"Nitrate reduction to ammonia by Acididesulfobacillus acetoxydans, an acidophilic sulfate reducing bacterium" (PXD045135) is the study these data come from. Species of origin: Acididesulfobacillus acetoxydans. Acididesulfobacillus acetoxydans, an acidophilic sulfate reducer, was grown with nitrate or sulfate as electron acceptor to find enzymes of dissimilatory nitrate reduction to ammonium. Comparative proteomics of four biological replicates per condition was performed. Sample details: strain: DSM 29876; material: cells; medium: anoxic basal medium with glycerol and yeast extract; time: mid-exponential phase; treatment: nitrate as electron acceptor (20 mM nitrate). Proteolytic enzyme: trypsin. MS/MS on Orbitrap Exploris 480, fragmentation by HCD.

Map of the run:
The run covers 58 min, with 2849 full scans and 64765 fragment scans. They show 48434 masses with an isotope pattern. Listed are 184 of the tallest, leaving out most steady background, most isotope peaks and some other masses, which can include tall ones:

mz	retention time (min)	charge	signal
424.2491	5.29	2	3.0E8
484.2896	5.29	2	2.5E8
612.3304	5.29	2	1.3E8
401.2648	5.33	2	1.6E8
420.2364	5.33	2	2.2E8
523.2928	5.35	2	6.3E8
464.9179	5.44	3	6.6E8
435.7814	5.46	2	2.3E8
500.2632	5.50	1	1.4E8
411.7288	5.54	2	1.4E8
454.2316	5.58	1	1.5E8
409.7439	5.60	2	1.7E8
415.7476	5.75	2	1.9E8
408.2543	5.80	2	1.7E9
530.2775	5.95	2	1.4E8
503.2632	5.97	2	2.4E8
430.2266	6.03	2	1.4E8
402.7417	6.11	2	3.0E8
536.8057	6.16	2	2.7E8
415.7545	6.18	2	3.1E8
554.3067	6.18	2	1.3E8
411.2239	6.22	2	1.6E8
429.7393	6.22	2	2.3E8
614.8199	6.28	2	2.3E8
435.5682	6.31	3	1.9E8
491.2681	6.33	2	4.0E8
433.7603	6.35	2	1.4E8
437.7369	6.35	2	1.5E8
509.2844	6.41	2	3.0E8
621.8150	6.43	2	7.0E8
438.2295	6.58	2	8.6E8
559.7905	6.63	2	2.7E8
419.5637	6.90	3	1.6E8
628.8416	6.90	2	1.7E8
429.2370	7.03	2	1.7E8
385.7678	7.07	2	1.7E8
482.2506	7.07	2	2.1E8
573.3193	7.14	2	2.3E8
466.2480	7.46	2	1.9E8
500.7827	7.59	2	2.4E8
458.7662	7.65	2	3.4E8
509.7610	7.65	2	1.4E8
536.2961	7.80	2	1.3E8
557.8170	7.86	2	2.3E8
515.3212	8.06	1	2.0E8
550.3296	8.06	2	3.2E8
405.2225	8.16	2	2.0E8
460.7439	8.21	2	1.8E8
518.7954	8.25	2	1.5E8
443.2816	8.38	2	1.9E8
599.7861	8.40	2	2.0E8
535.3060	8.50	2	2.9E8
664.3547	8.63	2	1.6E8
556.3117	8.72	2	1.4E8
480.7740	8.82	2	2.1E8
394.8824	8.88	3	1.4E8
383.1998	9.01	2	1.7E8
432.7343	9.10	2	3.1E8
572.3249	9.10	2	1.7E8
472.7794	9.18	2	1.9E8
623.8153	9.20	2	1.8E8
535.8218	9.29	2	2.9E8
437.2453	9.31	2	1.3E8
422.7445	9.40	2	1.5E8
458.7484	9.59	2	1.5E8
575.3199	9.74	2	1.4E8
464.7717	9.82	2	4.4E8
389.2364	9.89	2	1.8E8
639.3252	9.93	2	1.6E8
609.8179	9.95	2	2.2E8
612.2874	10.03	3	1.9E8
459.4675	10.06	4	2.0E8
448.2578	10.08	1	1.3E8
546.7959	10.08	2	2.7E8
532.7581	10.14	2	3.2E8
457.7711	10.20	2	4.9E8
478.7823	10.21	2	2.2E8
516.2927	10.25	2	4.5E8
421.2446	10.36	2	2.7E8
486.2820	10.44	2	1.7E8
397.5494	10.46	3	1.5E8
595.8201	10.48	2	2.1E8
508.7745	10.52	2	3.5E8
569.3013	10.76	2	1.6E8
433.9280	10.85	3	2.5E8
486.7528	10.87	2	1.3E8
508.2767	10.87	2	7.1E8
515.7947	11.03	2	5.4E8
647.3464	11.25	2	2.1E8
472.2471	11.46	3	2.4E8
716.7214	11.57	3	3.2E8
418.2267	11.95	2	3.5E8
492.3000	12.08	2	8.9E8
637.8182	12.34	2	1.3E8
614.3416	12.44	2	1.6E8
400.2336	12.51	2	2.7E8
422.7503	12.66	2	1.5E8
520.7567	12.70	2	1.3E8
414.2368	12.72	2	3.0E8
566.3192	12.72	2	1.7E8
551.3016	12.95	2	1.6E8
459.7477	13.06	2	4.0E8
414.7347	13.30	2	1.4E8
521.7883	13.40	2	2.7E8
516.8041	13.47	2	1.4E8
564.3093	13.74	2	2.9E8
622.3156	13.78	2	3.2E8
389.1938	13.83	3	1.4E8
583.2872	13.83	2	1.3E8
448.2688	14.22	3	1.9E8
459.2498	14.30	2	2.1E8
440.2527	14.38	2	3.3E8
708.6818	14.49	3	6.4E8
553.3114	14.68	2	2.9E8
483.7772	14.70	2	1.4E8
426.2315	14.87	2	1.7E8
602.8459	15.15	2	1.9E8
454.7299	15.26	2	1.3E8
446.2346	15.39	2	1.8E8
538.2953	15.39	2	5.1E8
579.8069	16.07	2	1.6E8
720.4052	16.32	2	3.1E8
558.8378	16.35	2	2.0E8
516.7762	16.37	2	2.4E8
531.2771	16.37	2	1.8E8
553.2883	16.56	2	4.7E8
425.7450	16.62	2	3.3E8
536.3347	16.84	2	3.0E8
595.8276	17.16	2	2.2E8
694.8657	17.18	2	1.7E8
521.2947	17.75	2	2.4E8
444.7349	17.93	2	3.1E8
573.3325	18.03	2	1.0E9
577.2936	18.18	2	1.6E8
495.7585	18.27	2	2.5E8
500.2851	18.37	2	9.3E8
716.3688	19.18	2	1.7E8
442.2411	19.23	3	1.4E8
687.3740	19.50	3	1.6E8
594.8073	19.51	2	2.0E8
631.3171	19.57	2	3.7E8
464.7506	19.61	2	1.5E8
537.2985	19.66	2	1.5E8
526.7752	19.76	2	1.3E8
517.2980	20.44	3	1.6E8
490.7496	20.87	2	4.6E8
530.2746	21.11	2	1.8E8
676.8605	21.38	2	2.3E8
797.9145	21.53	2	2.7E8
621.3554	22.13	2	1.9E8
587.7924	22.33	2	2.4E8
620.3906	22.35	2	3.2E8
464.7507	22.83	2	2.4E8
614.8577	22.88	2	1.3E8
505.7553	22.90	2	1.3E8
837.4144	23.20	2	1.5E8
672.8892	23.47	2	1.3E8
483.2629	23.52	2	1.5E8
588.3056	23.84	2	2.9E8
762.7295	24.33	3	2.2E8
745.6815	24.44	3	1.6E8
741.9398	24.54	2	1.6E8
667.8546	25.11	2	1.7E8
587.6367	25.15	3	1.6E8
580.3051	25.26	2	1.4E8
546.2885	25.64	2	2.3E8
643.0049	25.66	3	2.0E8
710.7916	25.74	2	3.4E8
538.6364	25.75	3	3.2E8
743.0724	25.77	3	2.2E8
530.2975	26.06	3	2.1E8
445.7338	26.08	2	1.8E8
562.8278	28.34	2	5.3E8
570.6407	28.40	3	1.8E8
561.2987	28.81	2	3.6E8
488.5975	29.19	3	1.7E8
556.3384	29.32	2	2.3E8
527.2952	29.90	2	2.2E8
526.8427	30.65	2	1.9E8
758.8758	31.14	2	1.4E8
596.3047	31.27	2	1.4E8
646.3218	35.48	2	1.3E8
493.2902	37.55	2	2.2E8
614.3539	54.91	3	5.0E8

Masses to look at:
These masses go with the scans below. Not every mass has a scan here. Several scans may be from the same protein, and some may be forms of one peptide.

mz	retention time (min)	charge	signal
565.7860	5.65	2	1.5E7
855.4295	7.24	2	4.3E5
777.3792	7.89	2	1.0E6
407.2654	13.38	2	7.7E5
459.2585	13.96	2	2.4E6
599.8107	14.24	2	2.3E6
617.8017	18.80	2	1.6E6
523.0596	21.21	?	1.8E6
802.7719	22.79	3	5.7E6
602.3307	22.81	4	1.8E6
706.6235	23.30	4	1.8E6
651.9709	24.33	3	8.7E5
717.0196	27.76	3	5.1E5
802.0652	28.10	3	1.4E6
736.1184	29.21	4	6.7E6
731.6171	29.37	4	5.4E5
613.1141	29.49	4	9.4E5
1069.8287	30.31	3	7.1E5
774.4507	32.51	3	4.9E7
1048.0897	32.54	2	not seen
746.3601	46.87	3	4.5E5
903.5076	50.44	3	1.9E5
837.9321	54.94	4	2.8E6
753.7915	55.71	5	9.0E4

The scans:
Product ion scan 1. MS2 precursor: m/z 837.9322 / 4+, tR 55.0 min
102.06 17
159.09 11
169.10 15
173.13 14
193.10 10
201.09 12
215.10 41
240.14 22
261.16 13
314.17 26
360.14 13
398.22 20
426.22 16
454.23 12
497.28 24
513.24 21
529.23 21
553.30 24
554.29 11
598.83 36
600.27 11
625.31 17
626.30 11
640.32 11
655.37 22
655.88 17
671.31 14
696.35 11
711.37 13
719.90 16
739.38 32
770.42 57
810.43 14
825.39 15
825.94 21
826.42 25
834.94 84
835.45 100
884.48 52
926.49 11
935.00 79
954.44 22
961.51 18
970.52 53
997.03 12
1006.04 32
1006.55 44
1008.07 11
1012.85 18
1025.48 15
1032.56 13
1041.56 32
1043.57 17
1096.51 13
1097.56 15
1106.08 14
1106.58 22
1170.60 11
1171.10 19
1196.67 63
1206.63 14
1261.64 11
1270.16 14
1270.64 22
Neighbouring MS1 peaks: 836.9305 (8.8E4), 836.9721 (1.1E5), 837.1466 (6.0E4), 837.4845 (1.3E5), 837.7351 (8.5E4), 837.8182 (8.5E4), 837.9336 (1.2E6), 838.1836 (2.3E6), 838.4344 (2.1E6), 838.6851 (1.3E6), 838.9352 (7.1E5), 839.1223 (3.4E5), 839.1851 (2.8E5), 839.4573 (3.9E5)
Labelled peaks: 261.16 y2, 398.22 y3, 1196.67 y10, 598.83 y10²⁺, 655.37 y11²⁺, 719.90 y12²⁺, 770.42 y13²⁺, 834.94 y14²⁺, 884.48 y15²⁺, 935.00 y16²⁺, 970.52 y17²⁺, 1006.04 y18²⁺, 1041.56 y19²⁺, 1106.08 y20²⁺, 1170.60 y21²⁺, 1270.16 y24²⁺, 215.10 b2, 314.17 b3, 553.30 b6, 739.38 b7, 810.43 b8, 825.94 y14-H2O²⁺, 826.42 y14-NH3²⁺, 926.49 y16-NH3²⁺, 961.51 y17-H2O²⁺, 997.03 y18-H2O²⁺, 1032.56 y19-H2O²⁺, 1097.56 y20-NH3²⁺, 1261.64 y24-NH3²⁺, 169.10 int PA, 201.09 int AE, 240.14 int PAA, 360.14 int ETE, 426.22 int PAAW, 102.06 E immonium, 159.09 W immonium, 835.45 y14²⁺ 13C, 1006.55 y18²⁺ 13C, 1106.58 y20²⁺ 13C, 1171.10 y21²⁺ 13C
Proposed peptide: VDVPAAWAGAAEEAAATVETELPAFIRDVHNK
Probability: 99%
Protein: Pyruvate:ferredoxin oxidoreductase (DEACI_1060, A0A8S0XVN2)

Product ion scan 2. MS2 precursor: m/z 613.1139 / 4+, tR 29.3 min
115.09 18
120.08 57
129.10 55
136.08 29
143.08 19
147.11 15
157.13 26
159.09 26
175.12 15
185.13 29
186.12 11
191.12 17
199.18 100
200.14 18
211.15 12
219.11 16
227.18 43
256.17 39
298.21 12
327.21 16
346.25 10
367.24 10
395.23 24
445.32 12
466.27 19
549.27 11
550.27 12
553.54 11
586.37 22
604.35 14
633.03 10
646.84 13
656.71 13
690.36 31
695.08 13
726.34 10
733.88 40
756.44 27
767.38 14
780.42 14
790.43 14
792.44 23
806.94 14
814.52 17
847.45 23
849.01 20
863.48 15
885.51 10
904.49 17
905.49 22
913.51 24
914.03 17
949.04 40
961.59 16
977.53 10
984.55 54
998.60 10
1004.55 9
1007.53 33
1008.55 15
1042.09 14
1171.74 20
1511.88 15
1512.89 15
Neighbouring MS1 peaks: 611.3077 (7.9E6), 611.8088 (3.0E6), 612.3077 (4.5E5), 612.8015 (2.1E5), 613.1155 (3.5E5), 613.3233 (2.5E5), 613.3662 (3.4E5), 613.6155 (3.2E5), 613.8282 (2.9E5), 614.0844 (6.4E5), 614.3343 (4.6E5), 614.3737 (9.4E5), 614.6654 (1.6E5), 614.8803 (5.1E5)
Labelled peaks: 147.11 y1, 346.25 y3, 445.32 y4, 814.52 y7, 961.59 y8, 1171.74 y10, 586.37 y10²⁺, 1511.88 y13, 756.44 y13²⁺, 849.01 y15²⁺, 913.51 y16²⁺, 949.04 y17²⁺, 633.03 y17³⁺, 984.55 y18²⁺, 656.71 y18³⁺, 227.18 b2, 298.21 b3, 129.10 y1-H2O, 904.49 y16-H2O²⁺, 199.18 a2, 256.17 int LAA, 327.21 int AALA, 120.08 F immonium, 1512.89 y13 13C
Proposed peptide: LLAALAAEGKPQDPLFQQIVAKK
Probability: 99%
Protein: Pyruvate:ferredoxin oxidoreductase (DEACI_1060, A0A8S0XVN2)

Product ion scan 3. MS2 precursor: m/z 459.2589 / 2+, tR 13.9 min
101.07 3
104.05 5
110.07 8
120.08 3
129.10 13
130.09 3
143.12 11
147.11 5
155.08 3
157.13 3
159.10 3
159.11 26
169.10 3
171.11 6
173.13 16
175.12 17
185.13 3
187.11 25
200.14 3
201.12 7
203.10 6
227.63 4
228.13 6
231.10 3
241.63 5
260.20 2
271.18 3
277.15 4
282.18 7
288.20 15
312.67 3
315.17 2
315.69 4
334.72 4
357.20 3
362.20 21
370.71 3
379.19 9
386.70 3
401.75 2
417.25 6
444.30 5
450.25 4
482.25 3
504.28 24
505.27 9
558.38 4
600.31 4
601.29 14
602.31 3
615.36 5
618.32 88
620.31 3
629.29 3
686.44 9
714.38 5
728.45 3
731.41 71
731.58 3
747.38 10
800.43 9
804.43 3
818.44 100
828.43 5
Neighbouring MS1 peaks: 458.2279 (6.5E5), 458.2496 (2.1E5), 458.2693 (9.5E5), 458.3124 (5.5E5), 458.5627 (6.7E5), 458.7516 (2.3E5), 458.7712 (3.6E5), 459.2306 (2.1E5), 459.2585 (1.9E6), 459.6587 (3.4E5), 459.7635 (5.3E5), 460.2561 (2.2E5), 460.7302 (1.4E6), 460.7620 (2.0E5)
Labelled peaks: 175.12 y1, 288.20 y2, 417.25 y3, 504.28 y4, 618.32 y5, 731.41 y6, 818.44 y7, 187.11 b2, 271.18 y2-NH3, 600.31 y5-H2O, 601.29 y5-NH3, 714.38 y6-NH3, 357.20 y6-H2O²⁺, 800.43 y7-H2O, 169.10 b2-H2O, 282.18 b3-H2O, 159.11 a2, 450.25 p-H2O²⁺, 173.13 int SL-CO, 200.14 int LN-CO, 201.12 int SL, 228.13 int LN
Proposed peptide: VSLNSEIR
Probability: 99%
Protein: Alanine racemase (DEACI_0852, A0A8S0X3L7)

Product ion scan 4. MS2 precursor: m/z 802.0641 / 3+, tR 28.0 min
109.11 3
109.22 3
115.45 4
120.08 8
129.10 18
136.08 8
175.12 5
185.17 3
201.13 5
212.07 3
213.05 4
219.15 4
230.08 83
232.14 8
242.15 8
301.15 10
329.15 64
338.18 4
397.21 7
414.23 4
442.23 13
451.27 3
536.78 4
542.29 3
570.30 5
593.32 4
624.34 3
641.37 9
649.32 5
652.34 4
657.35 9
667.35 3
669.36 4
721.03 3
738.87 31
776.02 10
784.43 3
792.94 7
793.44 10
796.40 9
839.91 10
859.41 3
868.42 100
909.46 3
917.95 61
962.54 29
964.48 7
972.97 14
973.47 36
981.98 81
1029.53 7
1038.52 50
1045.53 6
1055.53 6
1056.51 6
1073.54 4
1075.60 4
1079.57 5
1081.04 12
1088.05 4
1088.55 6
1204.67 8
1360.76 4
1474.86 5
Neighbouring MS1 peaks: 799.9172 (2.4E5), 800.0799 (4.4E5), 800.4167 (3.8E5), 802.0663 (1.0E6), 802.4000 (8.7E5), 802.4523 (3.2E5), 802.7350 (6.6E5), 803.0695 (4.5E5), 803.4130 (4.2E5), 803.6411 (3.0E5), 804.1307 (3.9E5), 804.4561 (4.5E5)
Labelled peaks: 175.12 y1, 232.14 y2, 536.78 y9²⁺, 593.32 y10²⁺, 657.35 y12²⁺, 738.87 y13²⁺, 796.40 y14²⁺, 839.91 y15²⁺, 868.42 y16²⁺, 917.95 y17²⁺, 981.98 y18²⁺, 1038.52 y19²⁺, 1088.05 y20²⁺, 230.08 b2, 329.15 b3, 442.23 b4, 570.30 b5, 669.36 b6, 859.41 y16-H2O²⁺, 972.97 y18-H2O²⁺, 973.47 y18-NH3²⁺, 1029.53 y19-H2O²⁺, 212.07 b2-H2O, 213.05 b2-NH3, 652.34 b6-NH3, 301.15 a3, 641.37 a6, 242.15 int IQ, 136.08 Y immonium, 1088.55 y20²⁺ 13C
Proposed peptide: DNVIQVGSDYGALPNRWSAEGR
Probability: 99%
Protein: Parallel beta-helix repeat (Two copies) (DEACI_0713, A0A8S0WLL6)

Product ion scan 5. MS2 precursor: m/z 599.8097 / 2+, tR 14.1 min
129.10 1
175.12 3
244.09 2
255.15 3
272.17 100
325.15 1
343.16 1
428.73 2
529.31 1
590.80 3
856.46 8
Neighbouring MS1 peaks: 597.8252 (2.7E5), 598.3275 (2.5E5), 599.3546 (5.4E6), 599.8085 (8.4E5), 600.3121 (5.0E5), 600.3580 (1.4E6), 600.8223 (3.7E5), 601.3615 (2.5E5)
Labelled peaks: 175.12 y1, 272.17 y2, 529.31 y5, 856.46 y8, 428.73 y8²⁺, 244.09 b2, 343.16 b3, 255.15 y2-NH3, 325.15 b3-H2O, 590.80 p-H2O²⁺
Proposed peptide: QDVPTEGLSPR
Probability: 99%
Protein: Alanine racemase (DEACI_0852, A0A8S0X3L7)

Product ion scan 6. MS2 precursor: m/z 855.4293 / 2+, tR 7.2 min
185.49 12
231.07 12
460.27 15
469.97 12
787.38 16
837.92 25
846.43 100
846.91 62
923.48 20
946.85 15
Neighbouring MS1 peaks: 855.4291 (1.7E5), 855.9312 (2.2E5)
Labelled peaks: 460.27 y3, 923.48 y7, 787.38 b7, 846.43 p-H2O²⁺, 846.91 p-NH3²⁺
Proposed peptide: ELKETADKYGDERR
Probability: 60%
Protein: DNA topoisomerase (ATP-hydrolyzing) (DEACI_2840, A0A8S0X065), if the peptide is right

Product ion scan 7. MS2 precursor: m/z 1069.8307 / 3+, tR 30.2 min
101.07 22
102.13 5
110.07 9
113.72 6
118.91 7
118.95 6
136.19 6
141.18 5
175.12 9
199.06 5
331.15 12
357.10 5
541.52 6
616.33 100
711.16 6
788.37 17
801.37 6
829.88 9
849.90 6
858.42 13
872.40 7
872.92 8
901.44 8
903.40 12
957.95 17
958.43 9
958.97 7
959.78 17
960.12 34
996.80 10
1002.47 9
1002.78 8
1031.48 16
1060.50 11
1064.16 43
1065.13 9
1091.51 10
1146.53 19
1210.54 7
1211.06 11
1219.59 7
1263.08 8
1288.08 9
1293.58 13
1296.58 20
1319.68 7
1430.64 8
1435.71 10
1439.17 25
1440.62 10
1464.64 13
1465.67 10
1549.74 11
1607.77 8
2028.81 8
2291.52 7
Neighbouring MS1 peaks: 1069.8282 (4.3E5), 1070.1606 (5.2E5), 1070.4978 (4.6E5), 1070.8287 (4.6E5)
Labelled peaks: 175.12 y1, 616.33 y6, 788.37 y8, 903.40 y9, 1002.47 y10, 1146.53 y12, 1293.58 y13, 1464.64 y15, 801.37 y16²⁺, 829.88 y17²⁺, 1439.17 y27²⁺, 959.78 y27³⁺, 331.15 b3, 1091.51 b9, 1549.74 b13, 872.40 b15²⁺, 957.95 b17²⁺, 1031.48 b18²⁺, 1210.54 b22²⁺, 1296.58 b24²⁺, 1430.64 y27-NH3²⁺, 1288.08 b24-NH3²⁺, 1064.16 p-NH3³⁺, 101.07 Q immonium, 110.07 H immonium, 960.12 y27³⁺ 13C
Proposed peptide: MAQPWASRYPFVDGHGNFGSVDGDPAAAMR
Probability: 90%
Protein: DNA topoisomerase (ATP-hydrolyzing) (DEACI_2840, A0A8S0X065)

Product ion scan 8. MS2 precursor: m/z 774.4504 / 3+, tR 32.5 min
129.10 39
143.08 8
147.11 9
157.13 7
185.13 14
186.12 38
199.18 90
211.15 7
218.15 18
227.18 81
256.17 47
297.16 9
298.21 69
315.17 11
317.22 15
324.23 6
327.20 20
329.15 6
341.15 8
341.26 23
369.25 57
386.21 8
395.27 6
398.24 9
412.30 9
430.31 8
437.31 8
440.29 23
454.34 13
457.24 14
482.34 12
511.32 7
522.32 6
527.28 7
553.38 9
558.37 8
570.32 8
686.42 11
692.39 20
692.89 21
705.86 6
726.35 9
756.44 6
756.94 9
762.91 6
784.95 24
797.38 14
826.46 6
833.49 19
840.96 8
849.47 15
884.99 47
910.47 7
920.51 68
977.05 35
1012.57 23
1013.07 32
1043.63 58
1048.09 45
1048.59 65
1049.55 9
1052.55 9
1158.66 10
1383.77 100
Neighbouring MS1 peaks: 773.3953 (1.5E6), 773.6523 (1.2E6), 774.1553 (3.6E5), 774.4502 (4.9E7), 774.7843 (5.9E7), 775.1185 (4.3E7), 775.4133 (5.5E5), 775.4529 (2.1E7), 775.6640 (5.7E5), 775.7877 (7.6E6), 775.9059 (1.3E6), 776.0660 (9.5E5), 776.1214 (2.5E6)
Against scan 2, the neutral mass is about 128.10 Da lighter. Shared peaks include scan 2's b2, b3 and y1. Moved by the same mass: that scan's y3 to 218.15 (y2 here), y4 to 317.22 (y3 here), y7 to 686.42 (y6 here), y8 to 833.49 (y7 here), y10 to 1043.63 (y9 here).
Labelled peaks: 147.11 y1, 218.15 y2, 317.22 y3, 430.31 y4, 558.37 y5, 686.42 y6, 833.49 y7, 1043.63 y9, 522.32 y9²⁺, 1158.66 y10, 1383.77 y12, 692.39 y12²⁺, 756.44 y13²⁺, 784.95 y14²⁺, 849.47 y15²⁺, 884.99 y16²⁺, 920.51 y17²⁺, 977.05 y18²⁺, 1012.57 y19²⁺, 1048.09 y20²⁺, 227.18 b2, 298.21 b3, 369.25 b4, 482.34 b5, 553.38 b6, 129.10 y1-H2O, 412.30 y4-H2O, 840.96 y15-NH3²⁺, 199.18 a2, 341.26 a4, 454.34 a5, 143.08 int AA, 157.13 int LA-CO, 185.13 int LA, 186.12 int GK, 211.15 int PL, 256.17 int LAA, 297.16 int EGK-H2O, 315.17 int EGK, 327.20 int AALA, 329.15 int AAEG, 341.15 int PQD, 386.21 int AEGK, 692.89 y12²⁺ 13C, 756.94 y13²⁺ 13C, 1013.07 y19²⁺ 13C, 1048.59 y20²⁺ 13C
Proposed peptide: LLAALAAEGKPQDPLFQQIVAK
Probability: 99%
Protein: Pyruvate:ferredoxin oxidoreductase (DEACI_1060, A0A8S0XVN2)

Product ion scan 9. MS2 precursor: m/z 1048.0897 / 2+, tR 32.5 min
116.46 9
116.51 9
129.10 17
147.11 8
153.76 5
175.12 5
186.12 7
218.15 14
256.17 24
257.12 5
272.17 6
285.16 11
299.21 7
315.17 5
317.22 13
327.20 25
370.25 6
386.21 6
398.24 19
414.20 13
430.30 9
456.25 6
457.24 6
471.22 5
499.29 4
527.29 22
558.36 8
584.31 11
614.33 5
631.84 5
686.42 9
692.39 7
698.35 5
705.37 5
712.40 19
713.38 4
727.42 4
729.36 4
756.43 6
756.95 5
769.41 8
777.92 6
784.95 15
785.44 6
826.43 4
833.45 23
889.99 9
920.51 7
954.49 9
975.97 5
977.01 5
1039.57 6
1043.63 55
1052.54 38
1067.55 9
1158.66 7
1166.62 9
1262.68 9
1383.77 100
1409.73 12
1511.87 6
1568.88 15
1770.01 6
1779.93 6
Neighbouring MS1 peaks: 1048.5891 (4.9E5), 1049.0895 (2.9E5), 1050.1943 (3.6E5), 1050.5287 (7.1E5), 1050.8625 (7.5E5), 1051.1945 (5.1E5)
Compared with scan 8, the neutral mass is about 226.16 Da lighter. Shared peaks include that scan's y6, y9, y10, y12, y12²⁺, y13²⁺, y14²⁺ and y17²⁺. Moved by the same mass: that scan's b5 to 256.17 (b3 here), b6 to 327.20 (b4 here).
Labelled peaks: 147.11 y1, 218.15 y2, 317.22 y3, 430.30 y4, 558.36 y5, 686.42 y6, 1043.63 y9, 1158.66 y10, 1383.77 y12, 692.39 y12²⁺, 1511.87 y13, 756.43 y13²⁺, 1568.88 y14, 784.95 y14²⁺, 920.51 y17²⁺, 256.17 b3, 327.20 b4, 398.24 b5, 527.29 b6, 584.31 b7, 712.40 b8, 1052.54 b11, 1262.68 b13, 631.84 b13²⁺, 1409.73 b14, 705.37 b14²⁺, 769.41 b15²⁺, 833.45 b16²⁺, 889.99 b17²⁺, 129.10 y1-H2O, 499.29 a6, 1039.57 p-NH3²⁺, 186.12 int GK, 257.12 int QQ, 315.17 int EGK, 386.21 int AEGK, 698.35 int PQDPLF, 727.42 int PLFQQI
Proposed peptide: AALAAEGKPQDPLFQQIVAK
Probability: 99%
Protein: Pyruvate:ferredoxin oxidoreductase (DEACI_1060, A0A8S0XVN2)

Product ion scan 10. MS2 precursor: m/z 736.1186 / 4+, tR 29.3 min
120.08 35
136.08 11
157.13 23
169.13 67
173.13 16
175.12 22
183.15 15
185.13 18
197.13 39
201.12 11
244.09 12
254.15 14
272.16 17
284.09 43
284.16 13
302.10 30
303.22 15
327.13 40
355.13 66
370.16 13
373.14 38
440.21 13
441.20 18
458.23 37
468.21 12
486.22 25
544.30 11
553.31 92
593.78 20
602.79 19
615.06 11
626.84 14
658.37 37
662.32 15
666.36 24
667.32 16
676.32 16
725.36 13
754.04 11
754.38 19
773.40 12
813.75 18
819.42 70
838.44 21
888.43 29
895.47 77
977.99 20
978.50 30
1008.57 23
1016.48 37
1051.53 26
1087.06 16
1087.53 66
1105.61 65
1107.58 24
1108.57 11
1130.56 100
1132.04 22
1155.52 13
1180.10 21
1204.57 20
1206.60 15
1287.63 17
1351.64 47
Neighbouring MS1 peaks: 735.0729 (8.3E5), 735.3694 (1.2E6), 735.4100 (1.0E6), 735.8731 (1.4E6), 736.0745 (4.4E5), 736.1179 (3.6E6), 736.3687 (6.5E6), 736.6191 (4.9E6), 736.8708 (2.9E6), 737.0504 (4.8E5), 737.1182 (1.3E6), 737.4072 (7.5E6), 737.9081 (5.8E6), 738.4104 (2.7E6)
Labelled peaks: 175.12 y1, 303.22 y2, 666.36 y5, 838.44 y7, 895.47 y8, 1105.61 y10, 553.31 y10²⁺, 626.84 y11²⁺, 977.99 y18²⁺, 1051.53 y19²⁺, 1130.56 y21²⁺, 754.04 y21³⁺, 1180.10 y22²⁺, 819.42 y23³⁺, 302.10 b3, 373.14 b4, 486.22 b5, 1287.63 b13, 544.30 y10-H2O²⁺, 754.38 y14-H2O²⁺, 284.09 b3-H2O, 355.13 b4-H2O, 468.21 b5-H2O, 458.23 a5, 157.13 int AL-CO, 169.13 int PV-CO, 185.13 int AL, 197.13 int PV, 244.09 int GDA, 254.15 int LGT-H2O, 272.16 int LGT, 284.16 int PVS, 120.08 F immonium, 136.08 Y immonium
Proposed peptide: EGDALPVSAFSGREDGTFPLGTAAYEKR
Probability: 99%
Protein: Pyruvate:ferredoxin oxidoreductase (DEACI_1060, A0A8S0XVN2)

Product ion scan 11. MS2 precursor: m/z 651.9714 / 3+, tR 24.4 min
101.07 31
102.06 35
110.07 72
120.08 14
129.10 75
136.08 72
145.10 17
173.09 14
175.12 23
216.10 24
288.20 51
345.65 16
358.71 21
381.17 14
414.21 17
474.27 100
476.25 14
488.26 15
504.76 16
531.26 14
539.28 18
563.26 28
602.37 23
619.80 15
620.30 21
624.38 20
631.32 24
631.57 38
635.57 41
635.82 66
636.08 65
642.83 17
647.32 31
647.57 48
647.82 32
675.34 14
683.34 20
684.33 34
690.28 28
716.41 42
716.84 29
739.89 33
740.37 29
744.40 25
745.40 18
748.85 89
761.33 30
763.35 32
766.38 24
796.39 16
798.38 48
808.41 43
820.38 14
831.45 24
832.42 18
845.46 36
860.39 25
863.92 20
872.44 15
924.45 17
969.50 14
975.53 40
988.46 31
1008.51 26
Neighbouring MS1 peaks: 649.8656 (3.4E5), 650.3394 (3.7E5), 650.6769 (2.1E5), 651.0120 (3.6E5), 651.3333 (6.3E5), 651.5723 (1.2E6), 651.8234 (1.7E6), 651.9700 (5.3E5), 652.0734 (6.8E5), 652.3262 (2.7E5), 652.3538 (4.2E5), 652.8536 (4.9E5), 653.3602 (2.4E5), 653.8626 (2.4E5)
Labelled peaks: 763.35 y15²⁺, 129.10 y1-H2O, 102.06 a1, 120.08 F immonium
Proposed peptide: EWLDNFDEGEGSKAASAK
Probability: 60%
Protein: Pyruvate:ferredoxin oxidoreductase (DEACI_1060, A0A8S0XVN2), if the peptide is right
Probable co-eluting peptide: RAGEM[Oxidation]EAVQHLEEVYENKGEIR (4+), giving 175.12 y1, 288.20 y2, 474.27 y4, 690.28 b6, 716.41 y6, 761.33 b7, 860.39 b8, 1008.51 y8

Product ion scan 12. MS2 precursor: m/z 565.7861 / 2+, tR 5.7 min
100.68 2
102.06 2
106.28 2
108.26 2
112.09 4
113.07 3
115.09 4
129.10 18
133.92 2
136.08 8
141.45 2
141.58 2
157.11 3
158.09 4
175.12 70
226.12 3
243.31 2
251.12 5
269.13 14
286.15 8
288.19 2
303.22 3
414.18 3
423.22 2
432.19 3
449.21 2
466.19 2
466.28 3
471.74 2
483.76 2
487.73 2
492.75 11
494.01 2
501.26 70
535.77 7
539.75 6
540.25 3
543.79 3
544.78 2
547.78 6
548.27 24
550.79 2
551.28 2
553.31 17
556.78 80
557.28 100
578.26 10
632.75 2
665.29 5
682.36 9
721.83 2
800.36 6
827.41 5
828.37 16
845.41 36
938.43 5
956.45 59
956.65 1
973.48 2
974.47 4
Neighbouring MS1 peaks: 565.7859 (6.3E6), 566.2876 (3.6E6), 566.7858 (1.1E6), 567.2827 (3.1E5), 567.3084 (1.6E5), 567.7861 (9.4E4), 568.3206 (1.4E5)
Labelled peaks: 175.12 y1, 303.22 y2, 466.28 y3, 553.31 y4, 682.36 y5, 845.41 y6, 423.22 y6²⁺, 501.26 y7²⁺, 286.15 b2, 449.21 b3, 578.26 b4, 665.29 b5, 828.37 b6, 956.45 b7, 157.11 y1-H2O, 158.09 y1-NH3, 827.41 y6-H2O, 492.75 y7-NH3²⁺, 269.13 b2-NH3, 432.19 b3-NH3, 938.43 b7-H2O, 102.06 a1, 800.36 a6, 556.78 p-H2O²⁺, 557.28 p-NH3²⁺, 112.09 R-NH3 immonium, 136.08 Y immonium
Proposed peptide: ERYESYKR
Probability: 99%
Protein: Pyruvate:ferredoxin oxidoreductase (DEACI_1060, A0A8S0XVN2)

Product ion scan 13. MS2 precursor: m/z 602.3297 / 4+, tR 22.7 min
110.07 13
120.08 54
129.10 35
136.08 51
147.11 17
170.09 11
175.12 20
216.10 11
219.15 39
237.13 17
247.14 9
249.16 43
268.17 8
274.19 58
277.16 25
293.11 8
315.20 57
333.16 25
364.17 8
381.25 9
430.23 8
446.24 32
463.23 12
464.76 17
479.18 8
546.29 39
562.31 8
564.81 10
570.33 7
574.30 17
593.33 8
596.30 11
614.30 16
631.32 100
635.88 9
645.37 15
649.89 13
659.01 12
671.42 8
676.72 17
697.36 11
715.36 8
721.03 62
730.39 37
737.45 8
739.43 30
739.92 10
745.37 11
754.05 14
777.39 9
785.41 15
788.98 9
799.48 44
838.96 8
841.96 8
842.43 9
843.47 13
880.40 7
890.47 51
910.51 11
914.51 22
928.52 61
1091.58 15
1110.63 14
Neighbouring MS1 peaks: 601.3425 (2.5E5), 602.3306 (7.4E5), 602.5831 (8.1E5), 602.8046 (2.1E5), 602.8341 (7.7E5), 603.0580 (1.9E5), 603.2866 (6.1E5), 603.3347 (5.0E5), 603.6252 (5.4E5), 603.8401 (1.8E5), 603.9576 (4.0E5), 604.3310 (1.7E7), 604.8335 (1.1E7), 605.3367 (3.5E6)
Labelled peaks: 175.12 y1, 274.19 y2, 446.24 y4, 574.30 y5, 631.32 y6, 730.39 y7, 843.47 y8, 914.51 y9, 1110.63 y11, 676.72 y19³⁺, 216.10 b3, 697.36 b13²⁺, 838.96 b16²⁺, 268.17 int PVA, 364.17 int PEH, 381.25 int PVAL, 463.23 int PEHV, 110.07 H immonium, 136.08 Y immonium
Proposed peptide: GGTYPEHVVIDKPVALVGQGDVR
Probability: 99%
Protein: Parallel beta-helix repeat (Two copies) (DEACI_0713, A0A8S0WLL6)

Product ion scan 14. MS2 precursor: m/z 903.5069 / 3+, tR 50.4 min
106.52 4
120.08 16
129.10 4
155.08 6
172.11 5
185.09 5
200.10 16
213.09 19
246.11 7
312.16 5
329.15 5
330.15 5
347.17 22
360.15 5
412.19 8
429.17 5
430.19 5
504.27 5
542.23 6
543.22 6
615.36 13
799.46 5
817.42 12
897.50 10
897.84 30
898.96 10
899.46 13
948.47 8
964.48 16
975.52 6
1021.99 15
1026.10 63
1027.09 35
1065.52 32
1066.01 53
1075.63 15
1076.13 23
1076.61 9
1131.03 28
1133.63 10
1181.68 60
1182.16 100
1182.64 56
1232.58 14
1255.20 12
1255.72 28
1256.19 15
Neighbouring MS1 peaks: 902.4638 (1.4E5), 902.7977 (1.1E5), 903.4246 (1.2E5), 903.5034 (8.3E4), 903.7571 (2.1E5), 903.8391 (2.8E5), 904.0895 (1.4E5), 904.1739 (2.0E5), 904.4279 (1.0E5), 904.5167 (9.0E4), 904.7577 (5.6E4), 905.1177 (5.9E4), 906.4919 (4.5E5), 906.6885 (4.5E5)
Labelled peaks: 504.27 y4, 1026.10 y18²⁺, 1075.63 y19²⁺, 1181.68 y21²⁺, 1255.20 y22²⁺, 200.10 b2, 347.17 b3, 330.15 b3-NH3, 542.23 b5-NH3, 172.11 a2, 897.50 p-H2O³⁺, 897.84 p-NH3³⁺, 312.16 int PDV, 120.08 F immonium, 1076.13 y19²⁺ 13C
Proposed peptide: QAFPDVPLMLLRLPGISQVEETVR
Probability: 60%
Protein: Alanine racemase (DEACI_0852, A0A8S0X3L7), if the peptide is right

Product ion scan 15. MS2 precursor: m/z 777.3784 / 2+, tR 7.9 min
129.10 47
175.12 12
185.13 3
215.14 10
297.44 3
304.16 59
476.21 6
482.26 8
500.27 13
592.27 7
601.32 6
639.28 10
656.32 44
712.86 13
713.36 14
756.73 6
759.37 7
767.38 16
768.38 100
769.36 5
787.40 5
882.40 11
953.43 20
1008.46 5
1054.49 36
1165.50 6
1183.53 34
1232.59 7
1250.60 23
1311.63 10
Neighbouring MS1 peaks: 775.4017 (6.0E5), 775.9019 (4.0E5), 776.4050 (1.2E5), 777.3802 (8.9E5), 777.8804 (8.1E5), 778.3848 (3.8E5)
Labelled peaks: 175.12 y1, 304.16 y2, 476.21 y4, 639.28 y5, 767.38 y6, 882.40 y7, 953.43 y8, 1054.49 y9, 1183.53 y10, 592.27 y10²⁺, 1311.63 y11, 656.32 y11²⁺, 712.86 y12²⁺, 500.27 b4, 601.32 b5, 787.40 b7, 1250.60 b11, 482.26 b4-H2O, 1232.59 b11-H2O, 215.14 a2, 768.38 p-H2O²⁺, 713.36 y12²⁺ 13C
Proposed peptide: ELKETADKYGDER
Probability: 99%
Protein: DNA topoisomerase (ATP-hydrolyzing) (DEACI_2840, A0A8S0X065)

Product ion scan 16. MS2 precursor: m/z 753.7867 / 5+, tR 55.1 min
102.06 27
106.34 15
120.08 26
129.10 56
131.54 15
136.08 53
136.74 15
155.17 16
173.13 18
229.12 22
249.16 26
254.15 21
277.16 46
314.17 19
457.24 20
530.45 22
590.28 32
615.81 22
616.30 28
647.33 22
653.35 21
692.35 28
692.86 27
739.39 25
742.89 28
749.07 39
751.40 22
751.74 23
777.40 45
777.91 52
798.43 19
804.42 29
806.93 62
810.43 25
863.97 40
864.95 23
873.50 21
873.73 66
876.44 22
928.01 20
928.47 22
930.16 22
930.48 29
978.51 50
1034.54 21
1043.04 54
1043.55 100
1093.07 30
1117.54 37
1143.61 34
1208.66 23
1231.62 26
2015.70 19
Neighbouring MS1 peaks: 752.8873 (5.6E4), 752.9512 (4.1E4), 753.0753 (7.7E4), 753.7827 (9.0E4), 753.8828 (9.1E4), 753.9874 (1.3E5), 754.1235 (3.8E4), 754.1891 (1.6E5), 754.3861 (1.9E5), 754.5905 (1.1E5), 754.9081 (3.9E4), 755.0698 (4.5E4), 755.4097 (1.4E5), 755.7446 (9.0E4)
Compared with scan 1, this peptide measures about 416.20 Da heavier. The peaks in common include scan 1's b3, b7 and b8. Moved by the same mass, divided by the ion's charge: scan 1's y10²⁺ to 806.93 (y13²⁺ here), y13²⁺ to 978.51 (y16²⁺ here), y14²⁺ to 1043.04 (y17²⁺ here).
Labelled peaks: 457.24 y7²⁺, 806.93 y13²⁺, 978.51 y16²⁺, 1043.04 y17²⁺, 876.44 y23³⁺, 314.17 b3, 739.39 b7, 810.43 b8, 1034.54 y17-NH3²⁺, 102.06 E immonium, 120.08 F immonium, 1043.55 y17²⁺ 13C
Proposed peptide: VDVPAAWAGAAEEAAATVETELPAFIRDVHNKMER
Probability: 60%
Protein: Pyruvate:ferredoxin oxidoreductase (DEACI_1060, A0A8S0XVN2), if the peptide is right

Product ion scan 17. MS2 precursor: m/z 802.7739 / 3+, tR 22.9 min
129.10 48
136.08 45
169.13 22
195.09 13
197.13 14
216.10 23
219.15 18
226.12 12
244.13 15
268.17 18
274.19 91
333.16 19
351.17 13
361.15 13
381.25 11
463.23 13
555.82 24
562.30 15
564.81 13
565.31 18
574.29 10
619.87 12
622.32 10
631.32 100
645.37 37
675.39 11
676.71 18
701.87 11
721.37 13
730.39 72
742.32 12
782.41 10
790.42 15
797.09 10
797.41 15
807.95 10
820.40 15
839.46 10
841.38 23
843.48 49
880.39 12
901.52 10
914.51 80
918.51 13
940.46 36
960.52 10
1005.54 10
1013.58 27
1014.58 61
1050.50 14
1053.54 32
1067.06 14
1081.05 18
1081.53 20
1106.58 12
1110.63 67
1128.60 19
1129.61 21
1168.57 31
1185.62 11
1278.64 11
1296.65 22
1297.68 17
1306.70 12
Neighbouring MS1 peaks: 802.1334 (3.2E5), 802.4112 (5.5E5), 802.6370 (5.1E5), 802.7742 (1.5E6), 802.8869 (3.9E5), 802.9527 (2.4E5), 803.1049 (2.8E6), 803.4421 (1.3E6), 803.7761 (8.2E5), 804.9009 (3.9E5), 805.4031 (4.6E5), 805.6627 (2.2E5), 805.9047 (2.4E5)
Same neutral mass as scan 13, in a different charge state and at about the same time. Recurring here: scan 13's b3, y2, y5, y6, y7, y8, y9 and y11.
Labelled peaks: 274.19 y2, 574.29 y5, 631.32 y6, 730.39 y7, 843.48 y8, 914.51 y9, 1013.58 y10, 1110.63 y11, 555.82 y11²⁺, 619.87 y12²⁺, 901.52 y17²⁺, 1014.58 y19²⁺, 216.10 b3, 742.32 b7, 841.38 b8, 940.46 b9, 1053.54 b10, 1168.57 b11, 1296.65 b12, 782.41 b15²⁺, 1067.06 b21²⁺, 361.15 b4-H2O, 1278.64 b12-H2O, 797.09 p-NH3³⁺, 169.13 int PV-CO, 197.13 int PV, 244.13 int DK, 268.17 int PVA, 381.25 int PVAL, 463.23 int PEHV, 562.30 int PEHVV, 675.39 int PEHVVI, 136.08 Y immonium
Proposed peptide: GGTYPEHVVIDKPVALVGQGDVR
Probability: 99%
Protein: Parallel beta-helix repeat (Two copies) (DEACI_0713, A0A8S0WLL6)

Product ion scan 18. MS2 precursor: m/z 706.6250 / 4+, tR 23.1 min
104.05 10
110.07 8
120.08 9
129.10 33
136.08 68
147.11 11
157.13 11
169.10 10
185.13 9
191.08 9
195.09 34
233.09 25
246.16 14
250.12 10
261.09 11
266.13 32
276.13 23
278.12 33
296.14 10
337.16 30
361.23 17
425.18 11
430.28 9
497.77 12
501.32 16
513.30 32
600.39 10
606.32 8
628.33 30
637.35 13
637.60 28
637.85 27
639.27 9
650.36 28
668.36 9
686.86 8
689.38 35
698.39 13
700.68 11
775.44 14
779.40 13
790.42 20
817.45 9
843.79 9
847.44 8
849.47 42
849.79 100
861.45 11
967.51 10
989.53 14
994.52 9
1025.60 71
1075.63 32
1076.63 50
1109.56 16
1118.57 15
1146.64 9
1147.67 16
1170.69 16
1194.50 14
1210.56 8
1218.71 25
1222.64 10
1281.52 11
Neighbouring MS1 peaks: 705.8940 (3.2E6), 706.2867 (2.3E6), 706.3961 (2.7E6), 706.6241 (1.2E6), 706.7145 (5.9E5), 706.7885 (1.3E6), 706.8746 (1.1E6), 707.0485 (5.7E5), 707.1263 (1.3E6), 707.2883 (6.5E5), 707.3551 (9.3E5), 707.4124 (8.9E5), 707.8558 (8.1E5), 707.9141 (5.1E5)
Labelled peaks: 147.11 y1, 650.36 y6, 779.40 y7, 994.52 y9, 497.77 y9²⁺, 1109.56 y10, 1222.64 y11, 668.36 y12²⁺, 790.42 y14²⁺, 847.44 y15²⁺, 849.47 y23³⁺, 637.35 y23⁴⁺, 278.12 b2, 129.10 y1-H2O, 261.09 b2-NH3, 250.12 a2, 120.08 F immonium, 136.08 Y immonium, 637.60 y23⁴⁺ 13C, 637.85 y23⁴⁺ 13C2
Proposed peptide: YNPALKEEGKNPFILDSKEPTASFK
Probability: 90%
Protein: Pyruvate:ferredoxin oxidoreductase (DEACI_1060, A0A8S0XVN2)
Probable co-eluting peptide: TGHEVDPAEIFAK (2+), giving 296.14 b3, 425.18 b4, 639.27 b6, 775.44 y7, 989.53 y9

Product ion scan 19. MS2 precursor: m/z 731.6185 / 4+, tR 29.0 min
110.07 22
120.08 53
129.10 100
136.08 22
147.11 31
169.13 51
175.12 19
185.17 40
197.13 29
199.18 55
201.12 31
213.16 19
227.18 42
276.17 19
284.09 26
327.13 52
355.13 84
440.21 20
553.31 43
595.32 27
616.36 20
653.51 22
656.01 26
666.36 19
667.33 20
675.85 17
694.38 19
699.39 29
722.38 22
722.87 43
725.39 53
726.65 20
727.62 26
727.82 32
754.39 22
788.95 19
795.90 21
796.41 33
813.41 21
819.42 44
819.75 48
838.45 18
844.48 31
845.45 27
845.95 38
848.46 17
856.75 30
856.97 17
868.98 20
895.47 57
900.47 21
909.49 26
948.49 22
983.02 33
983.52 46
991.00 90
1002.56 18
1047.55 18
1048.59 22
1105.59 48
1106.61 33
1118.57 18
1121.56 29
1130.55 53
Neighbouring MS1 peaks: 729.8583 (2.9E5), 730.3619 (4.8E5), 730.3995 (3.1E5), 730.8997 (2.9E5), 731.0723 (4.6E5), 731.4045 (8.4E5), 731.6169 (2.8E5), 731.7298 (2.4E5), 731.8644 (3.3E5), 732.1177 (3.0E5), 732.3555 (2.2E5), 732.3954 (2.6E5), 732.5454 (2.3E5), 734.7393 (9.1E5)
Labelled peaks: 175.12 y1, 595.32 y4, 666.36 y5, 838.45 y7, 895.47 y8, 553.31 y10²⁺, 1130.55 y21²⁺, 819.42 y23³⁺, 284.09 b3, 355.13 b4, 754.39 y14-H2O²⁺, 1121.56 y21-H2O²⁺, 327.13 a4, 120.08 F immonium, 136.08 Y immonium
Proposed peptide: [Glu->pyro-Glu]-EGDALPVSAFSGREDGTFPLGTAAYEKR
Probability: 30%
Protein: Pyruvate:ferredoxin oxidoreductase (DEACI_1060, A0A8S0XVN2), if the peptide is right

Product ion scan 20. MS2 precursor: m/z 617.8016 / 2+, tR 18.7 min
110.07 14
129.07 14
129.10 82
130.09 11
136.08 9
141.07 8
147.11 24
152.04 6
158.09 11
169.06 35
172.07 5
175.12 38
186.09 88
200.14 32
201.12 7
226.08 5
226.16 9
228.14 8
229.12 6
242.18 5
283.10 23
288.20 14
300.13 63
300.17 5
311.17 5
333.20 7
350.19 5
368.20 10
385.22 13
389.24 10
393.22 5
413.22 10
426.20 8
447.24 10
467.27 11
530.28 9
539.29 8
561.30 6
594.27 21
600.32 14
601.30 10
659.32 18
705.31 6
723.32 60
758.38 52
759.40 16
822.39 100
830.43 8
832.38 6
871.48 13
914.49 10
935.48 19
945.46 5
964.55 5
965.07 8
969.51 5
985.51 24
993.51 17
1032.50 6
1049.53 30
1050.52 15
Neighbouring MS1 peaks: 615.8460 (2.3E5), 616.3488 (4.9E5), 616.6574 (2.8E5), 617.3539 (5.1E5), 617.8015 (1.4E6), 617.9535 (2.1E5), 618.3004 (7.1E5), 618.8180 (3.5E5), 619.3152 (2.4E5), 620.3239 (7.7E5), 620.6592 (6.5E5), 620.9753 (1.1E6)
Labelled peaks: 147.11 y1, 333.20 y2, 447.24 y3, 594.27 y4, 723.32 y5, 822.39 y6, 935.48 y7, 1049.53 y8, 186.09 b2, 300.13 b3, 413.22 b4, 129.10 y1-H2O, 130.09 y1-NH3, 530.28 y4-CH4SO, 659.32 y5-CH4SO, 705.31 y5-H2O, 758.38 y6-CH4SO, 871.48 y7-CH4SO, 985.51 y8-CH4SO, 1032.50 y8-NH3, 169.06 b2-NH3, 283.10 b3-NH3, 158.09 a2, 385.22 a4, 200.14 int NI-CO, 201.12 int VE-CO, 228.14 int NI, 229.12 int VE
Proposed peptide: GQNIVEM[Oxidation]NWK
Probability: 99%
Protein: Pyruvate:ferredoxin oxidoreductase (DEACI_1060, A0A8S0XVN2)

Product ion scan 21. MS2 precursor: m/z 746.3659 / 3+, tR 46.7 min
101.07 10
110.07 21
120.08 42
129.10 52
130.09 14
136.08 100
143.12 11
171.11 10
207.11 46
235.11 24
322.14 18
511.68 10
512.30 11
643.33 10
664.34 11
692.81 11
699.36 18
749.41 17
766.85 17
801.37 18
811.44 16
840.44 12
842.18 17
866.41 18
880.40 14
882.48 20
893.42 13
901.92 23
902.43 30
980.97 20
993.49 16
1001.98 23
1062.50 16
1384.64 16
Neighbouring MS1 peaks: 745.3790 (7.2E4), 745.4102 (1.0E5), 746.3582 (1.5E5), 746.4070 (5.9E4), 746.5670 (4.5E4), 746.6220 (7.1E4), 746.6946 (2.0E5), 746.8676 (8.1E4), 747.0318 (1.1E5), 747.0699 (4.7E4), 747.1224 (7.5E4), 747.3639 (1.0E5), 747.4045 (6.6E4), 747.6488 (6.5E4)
Labelled peaks: 749.41 y7, 692.81 y13²⁺, 866.41 y16²⁺, 901.92 y17²⁺, 1001.98 y19²⁺, 235.11 b2, 322.14 b3, 129.10 y1-H2O, 130.09 y1-NH3, 893.42 y17-NH3²⁺, 207.11 a2, 101.07 Q immonium, 120.08 F immonium, 136.08 Y immonium, 902.43 y17²⁺ 13C
Proposed peptide: YASLATVFPDAADQLFEAAAK + a potassium ion in place of a proton (+37.956 Da) (site open)
Probability: 40%
Protein: Pyruvate:ferredoxin oxidoreductase (DEACI_1060, A0A8S0XVN2), if the peptide is right

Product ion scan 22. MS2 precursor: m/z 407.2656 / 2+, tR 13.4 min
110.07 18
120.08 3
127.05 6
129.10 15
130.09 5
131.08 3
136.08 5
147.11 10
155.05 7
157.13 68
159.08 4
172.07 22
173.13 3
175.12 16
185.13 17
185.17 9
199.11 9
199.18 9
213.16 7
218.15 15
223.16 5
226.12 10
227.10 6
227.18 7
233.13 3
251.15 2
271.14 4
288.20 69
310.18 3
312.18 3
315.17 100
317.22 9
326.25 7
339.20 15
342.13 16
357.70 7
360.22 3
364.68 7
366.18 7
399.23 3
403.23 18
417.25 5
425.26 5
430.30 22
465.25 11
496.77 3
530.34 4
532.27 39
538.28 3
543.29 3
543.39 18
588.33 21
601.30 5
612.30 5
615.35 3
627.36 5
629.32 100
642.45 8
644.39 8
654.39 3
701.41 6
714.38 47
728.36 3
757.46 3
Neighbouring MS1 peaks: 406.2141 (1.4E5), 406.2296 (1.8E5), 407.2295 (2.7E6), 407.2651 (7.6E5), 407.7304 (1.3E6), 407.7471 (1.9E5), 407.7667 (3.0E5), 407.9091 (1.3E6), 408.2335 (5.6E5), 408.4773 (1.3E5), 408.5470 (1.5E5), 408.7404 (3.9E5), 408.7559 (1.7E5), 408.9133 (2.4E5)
Labelled peaks: 147.11 y1, 218.15 y2, 317.22 y3, 430.30 y4, 543.39 y5, 642.45 y6, 172.07 b2, 271.14 b3, 129.10 y1-H2O, 130.09 y1-NH3, 155.05 b2-NH3
Proposed peptide: GNVILVAK
Probability: 90%
Protein: Parallel beta-helix repeat (Two copies) (DEACI_0713, A0A8S0WLL6)
Probable co-eluting peptide: HIDVLNNRLK (3+), giving 251.15 b2, 366.18 b3, 465.25 b4, 530.34 y4, 644.39 y5

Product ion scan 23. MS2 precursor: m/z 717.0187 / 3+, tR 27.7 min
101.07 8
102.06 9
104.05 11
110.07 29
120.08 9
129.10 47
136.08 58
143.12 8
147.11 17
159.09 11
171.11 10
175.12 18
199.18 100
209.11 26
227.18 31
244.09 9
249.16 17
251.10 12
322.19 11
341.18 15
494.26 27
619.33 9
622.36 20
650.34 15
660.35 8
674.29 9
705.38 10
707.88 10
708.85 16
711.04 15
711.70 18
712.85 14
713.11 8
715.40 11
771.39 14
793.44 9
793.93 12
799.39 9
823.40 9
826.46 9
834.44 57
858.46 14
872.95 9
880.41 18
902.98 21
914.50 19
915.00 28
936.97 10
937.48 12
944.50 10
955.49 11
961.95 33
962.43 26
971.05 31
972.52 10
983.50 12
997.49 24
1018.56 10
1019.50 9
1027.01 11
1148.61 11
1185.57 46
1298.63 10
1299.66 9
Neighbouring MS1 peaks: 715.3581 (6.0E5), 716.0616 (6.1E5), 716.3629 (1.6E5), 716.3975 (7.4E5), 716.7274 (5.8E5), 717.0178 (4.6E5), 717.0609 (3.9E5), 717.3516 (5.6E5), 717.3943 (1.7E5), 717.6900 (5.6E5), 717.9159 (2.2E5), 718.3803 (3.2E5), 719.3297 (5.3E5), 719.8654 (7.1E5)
Labelled peaks: 147.11 y1, 494.26 y4, 622.36 y5, 834.44 y7, 997.49 y8, 1185.57 y10, 1298.63 y11, 880.41 y15²⁺, 961.95 y16²⁺, 227.18 b2, 129.10 y1-H2O, 199.18 a2, 341.18 int PDK, 102.06 E immonium, 104.05 M immonium, 136.08 Y immonium
Proposed peptide: IIYSMNELGMYPDKPYSK
Probability: 99%
Protein: DNA topoisomerase (ATP-hydrolyzing) (DEACI_2840, A0A8S0X065)

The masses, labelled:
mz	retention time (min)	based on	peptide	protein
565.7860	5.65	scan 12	ERYESYKR	Pyruvate:ferredoxin oxidoreductase (A0A8S0XVN2)
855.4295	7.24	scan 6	ELKETADKYGDERR (uncertain)	DNA topoisomerase (ATP-hydrolyzing) (A0A8S0X065), if the peptide is right
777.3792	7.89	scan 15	ELKETADKYGDER	DNA topoisomerase (ATP-hydrolyzing) (A0A8S0X065)
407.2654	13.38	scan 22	GNVILVAK	Parallel beta-helix repeat (Two copies) (A0A8S0WLL6)
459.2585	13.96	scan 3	VSLNSEIR	Alanine racemase (A0A8S0X3L7)
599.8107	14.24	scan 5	QDVPTEGLSPR	Alanine racemase (A0A8S0X3L7)
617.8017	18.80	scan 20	GQNIVEM[Oxidation]NWK	Pyruvate:ferredoxin oxidoreductase (A0A8S0XVN2)
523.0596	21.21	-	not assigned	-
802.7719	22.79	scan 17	GGTYPEHVVIDKPVALVGQGDVR	Parallel beta-helix repeat (Two copies) (A0A8S0WLL6)
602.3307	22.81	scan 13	GGTYPEHVVIDKPVALVGQGDVR	Parallel beta-helix repeat (Two copies) (A0A8S0WLL6)
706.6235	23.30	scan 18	YNPALKEEGKNPFILDSKEPTASFK	Pyruvate:ferredoxin oxidoreductase (A0A8S0XVN2)
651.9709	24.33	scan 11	EWLDNFDEGEGSKAASAK (uncertain)	Pyruvate:ferredoxin oxidoreductase (A0A8S0XVN2), if the peptide is right
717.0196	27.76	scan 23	IIYSMNELGMYPDKPYSK	DNA topoisomerase (ATP-hydrolyzing) (A0A8S0X065)
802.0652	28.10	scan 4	DNVIQVGSDYGALPNRWSAEGR	Parallel beta-helix repeat (Two copies) (A0A8S0WLL6)
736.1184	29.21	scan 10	EGDALPVSAFSGREDGTFPLGTAAYEKR	Pyruvate:ferredoxin oxidoreductase (A0A8S0XVN2)
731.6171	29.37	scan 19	[Glu->pyro-Glu]-EGDALPVSAFSGREDGTFPLGTAAYEKR (only a guess)	Pyruvate:ferredoxin oxidoreductase (A0A8S0XVN2), if the peptide is right
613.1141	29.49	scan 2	LLAALAAEGKPQDPLFQQIVAKK	Pyruvate:ferredoxin oxidoreductase (A0A8S0XVN2)
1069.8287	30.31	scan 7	MAQPWASRYPFVDGHGNFGSVDGDPAAAMR	DNA topoisomerase (ATP-hydrolyzing) (A0A8S0X065)
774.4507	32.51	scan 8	LLAALAAEGKPQDPLFQQIVAK	Pyruvate:ferredoxin oxidoreductase (A0A8S0XVN2)
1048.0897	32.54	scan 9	AALAAEGKPQDPLFQQIVAK	Pyruvate:ferredoxin oxidoreductase (A0A8S0XVN2)
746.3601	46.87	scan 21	YASLATVFPDAADQLFEAAAK, carrying a potassium ion in place of a proton (+37.956 Da) at an undetermined site (only a guess)	Pyruvate:ferredoxin oxidoreductase (A0A8S0XVN2), if the peptide is right
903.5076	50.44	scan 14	QAFPDVPLMLLRLPGISQVEETVR (uncertain)	Alanine racemase (A0A8S0X3L7), if the peptide is right
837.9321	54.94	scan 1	VDVPAAWAGAAEEAAATVETELPAFIRDVHNK	Pyruvate:ferredoxin oxidoreductase (A0A8S0XVN2)
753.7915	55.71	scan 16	VDVPAAWAGAAEEAAATVETELPAFIRDVHNKMER (uncertain)	Pyruvate:ferredoxin oxidoreductase (A0A8S0XVN2), if the peptide is right

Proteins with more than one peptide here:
- Scans 1, 2, 8, 9, 10, 12, 18 and 20: 8 peptides of Pyruvate:ferredoxin oxidoreductase (DEACI_1060, A0A8S0XVN2). These scans cover residues 593-602, 614-645, 650-677, 932-954, 1106-1130 and 1163-1170 of its 1178 residues. Scans 11, 16, 19 and 21 may belong here too.
- Scans 3 and 5: 2 peptides of Alanine racemase (DEACI_0852, A0A8S0X3L7). These scans cover residues 96-103 and 291-301 of its 354 residues. Scan 14 may belong here too.
- Scans 4, 13, 17 and 22: 3 peptides of Parallel beta-helix repeat (Two copies) (DEACI_0713, A0A8S0WLL6). These scans cover residues 63-85, 92-99 and 330-351 of its 477 residues.
- Scans 7, 15 and 23: 3 peptides of DNA topoisomerase (ATP-hydrolyzing) (DEACI_2840, A0A8S0X065). These scans cover residues 48-65, 92-121 and 470-482 of its 831 residues. Scan 6 may belong here too.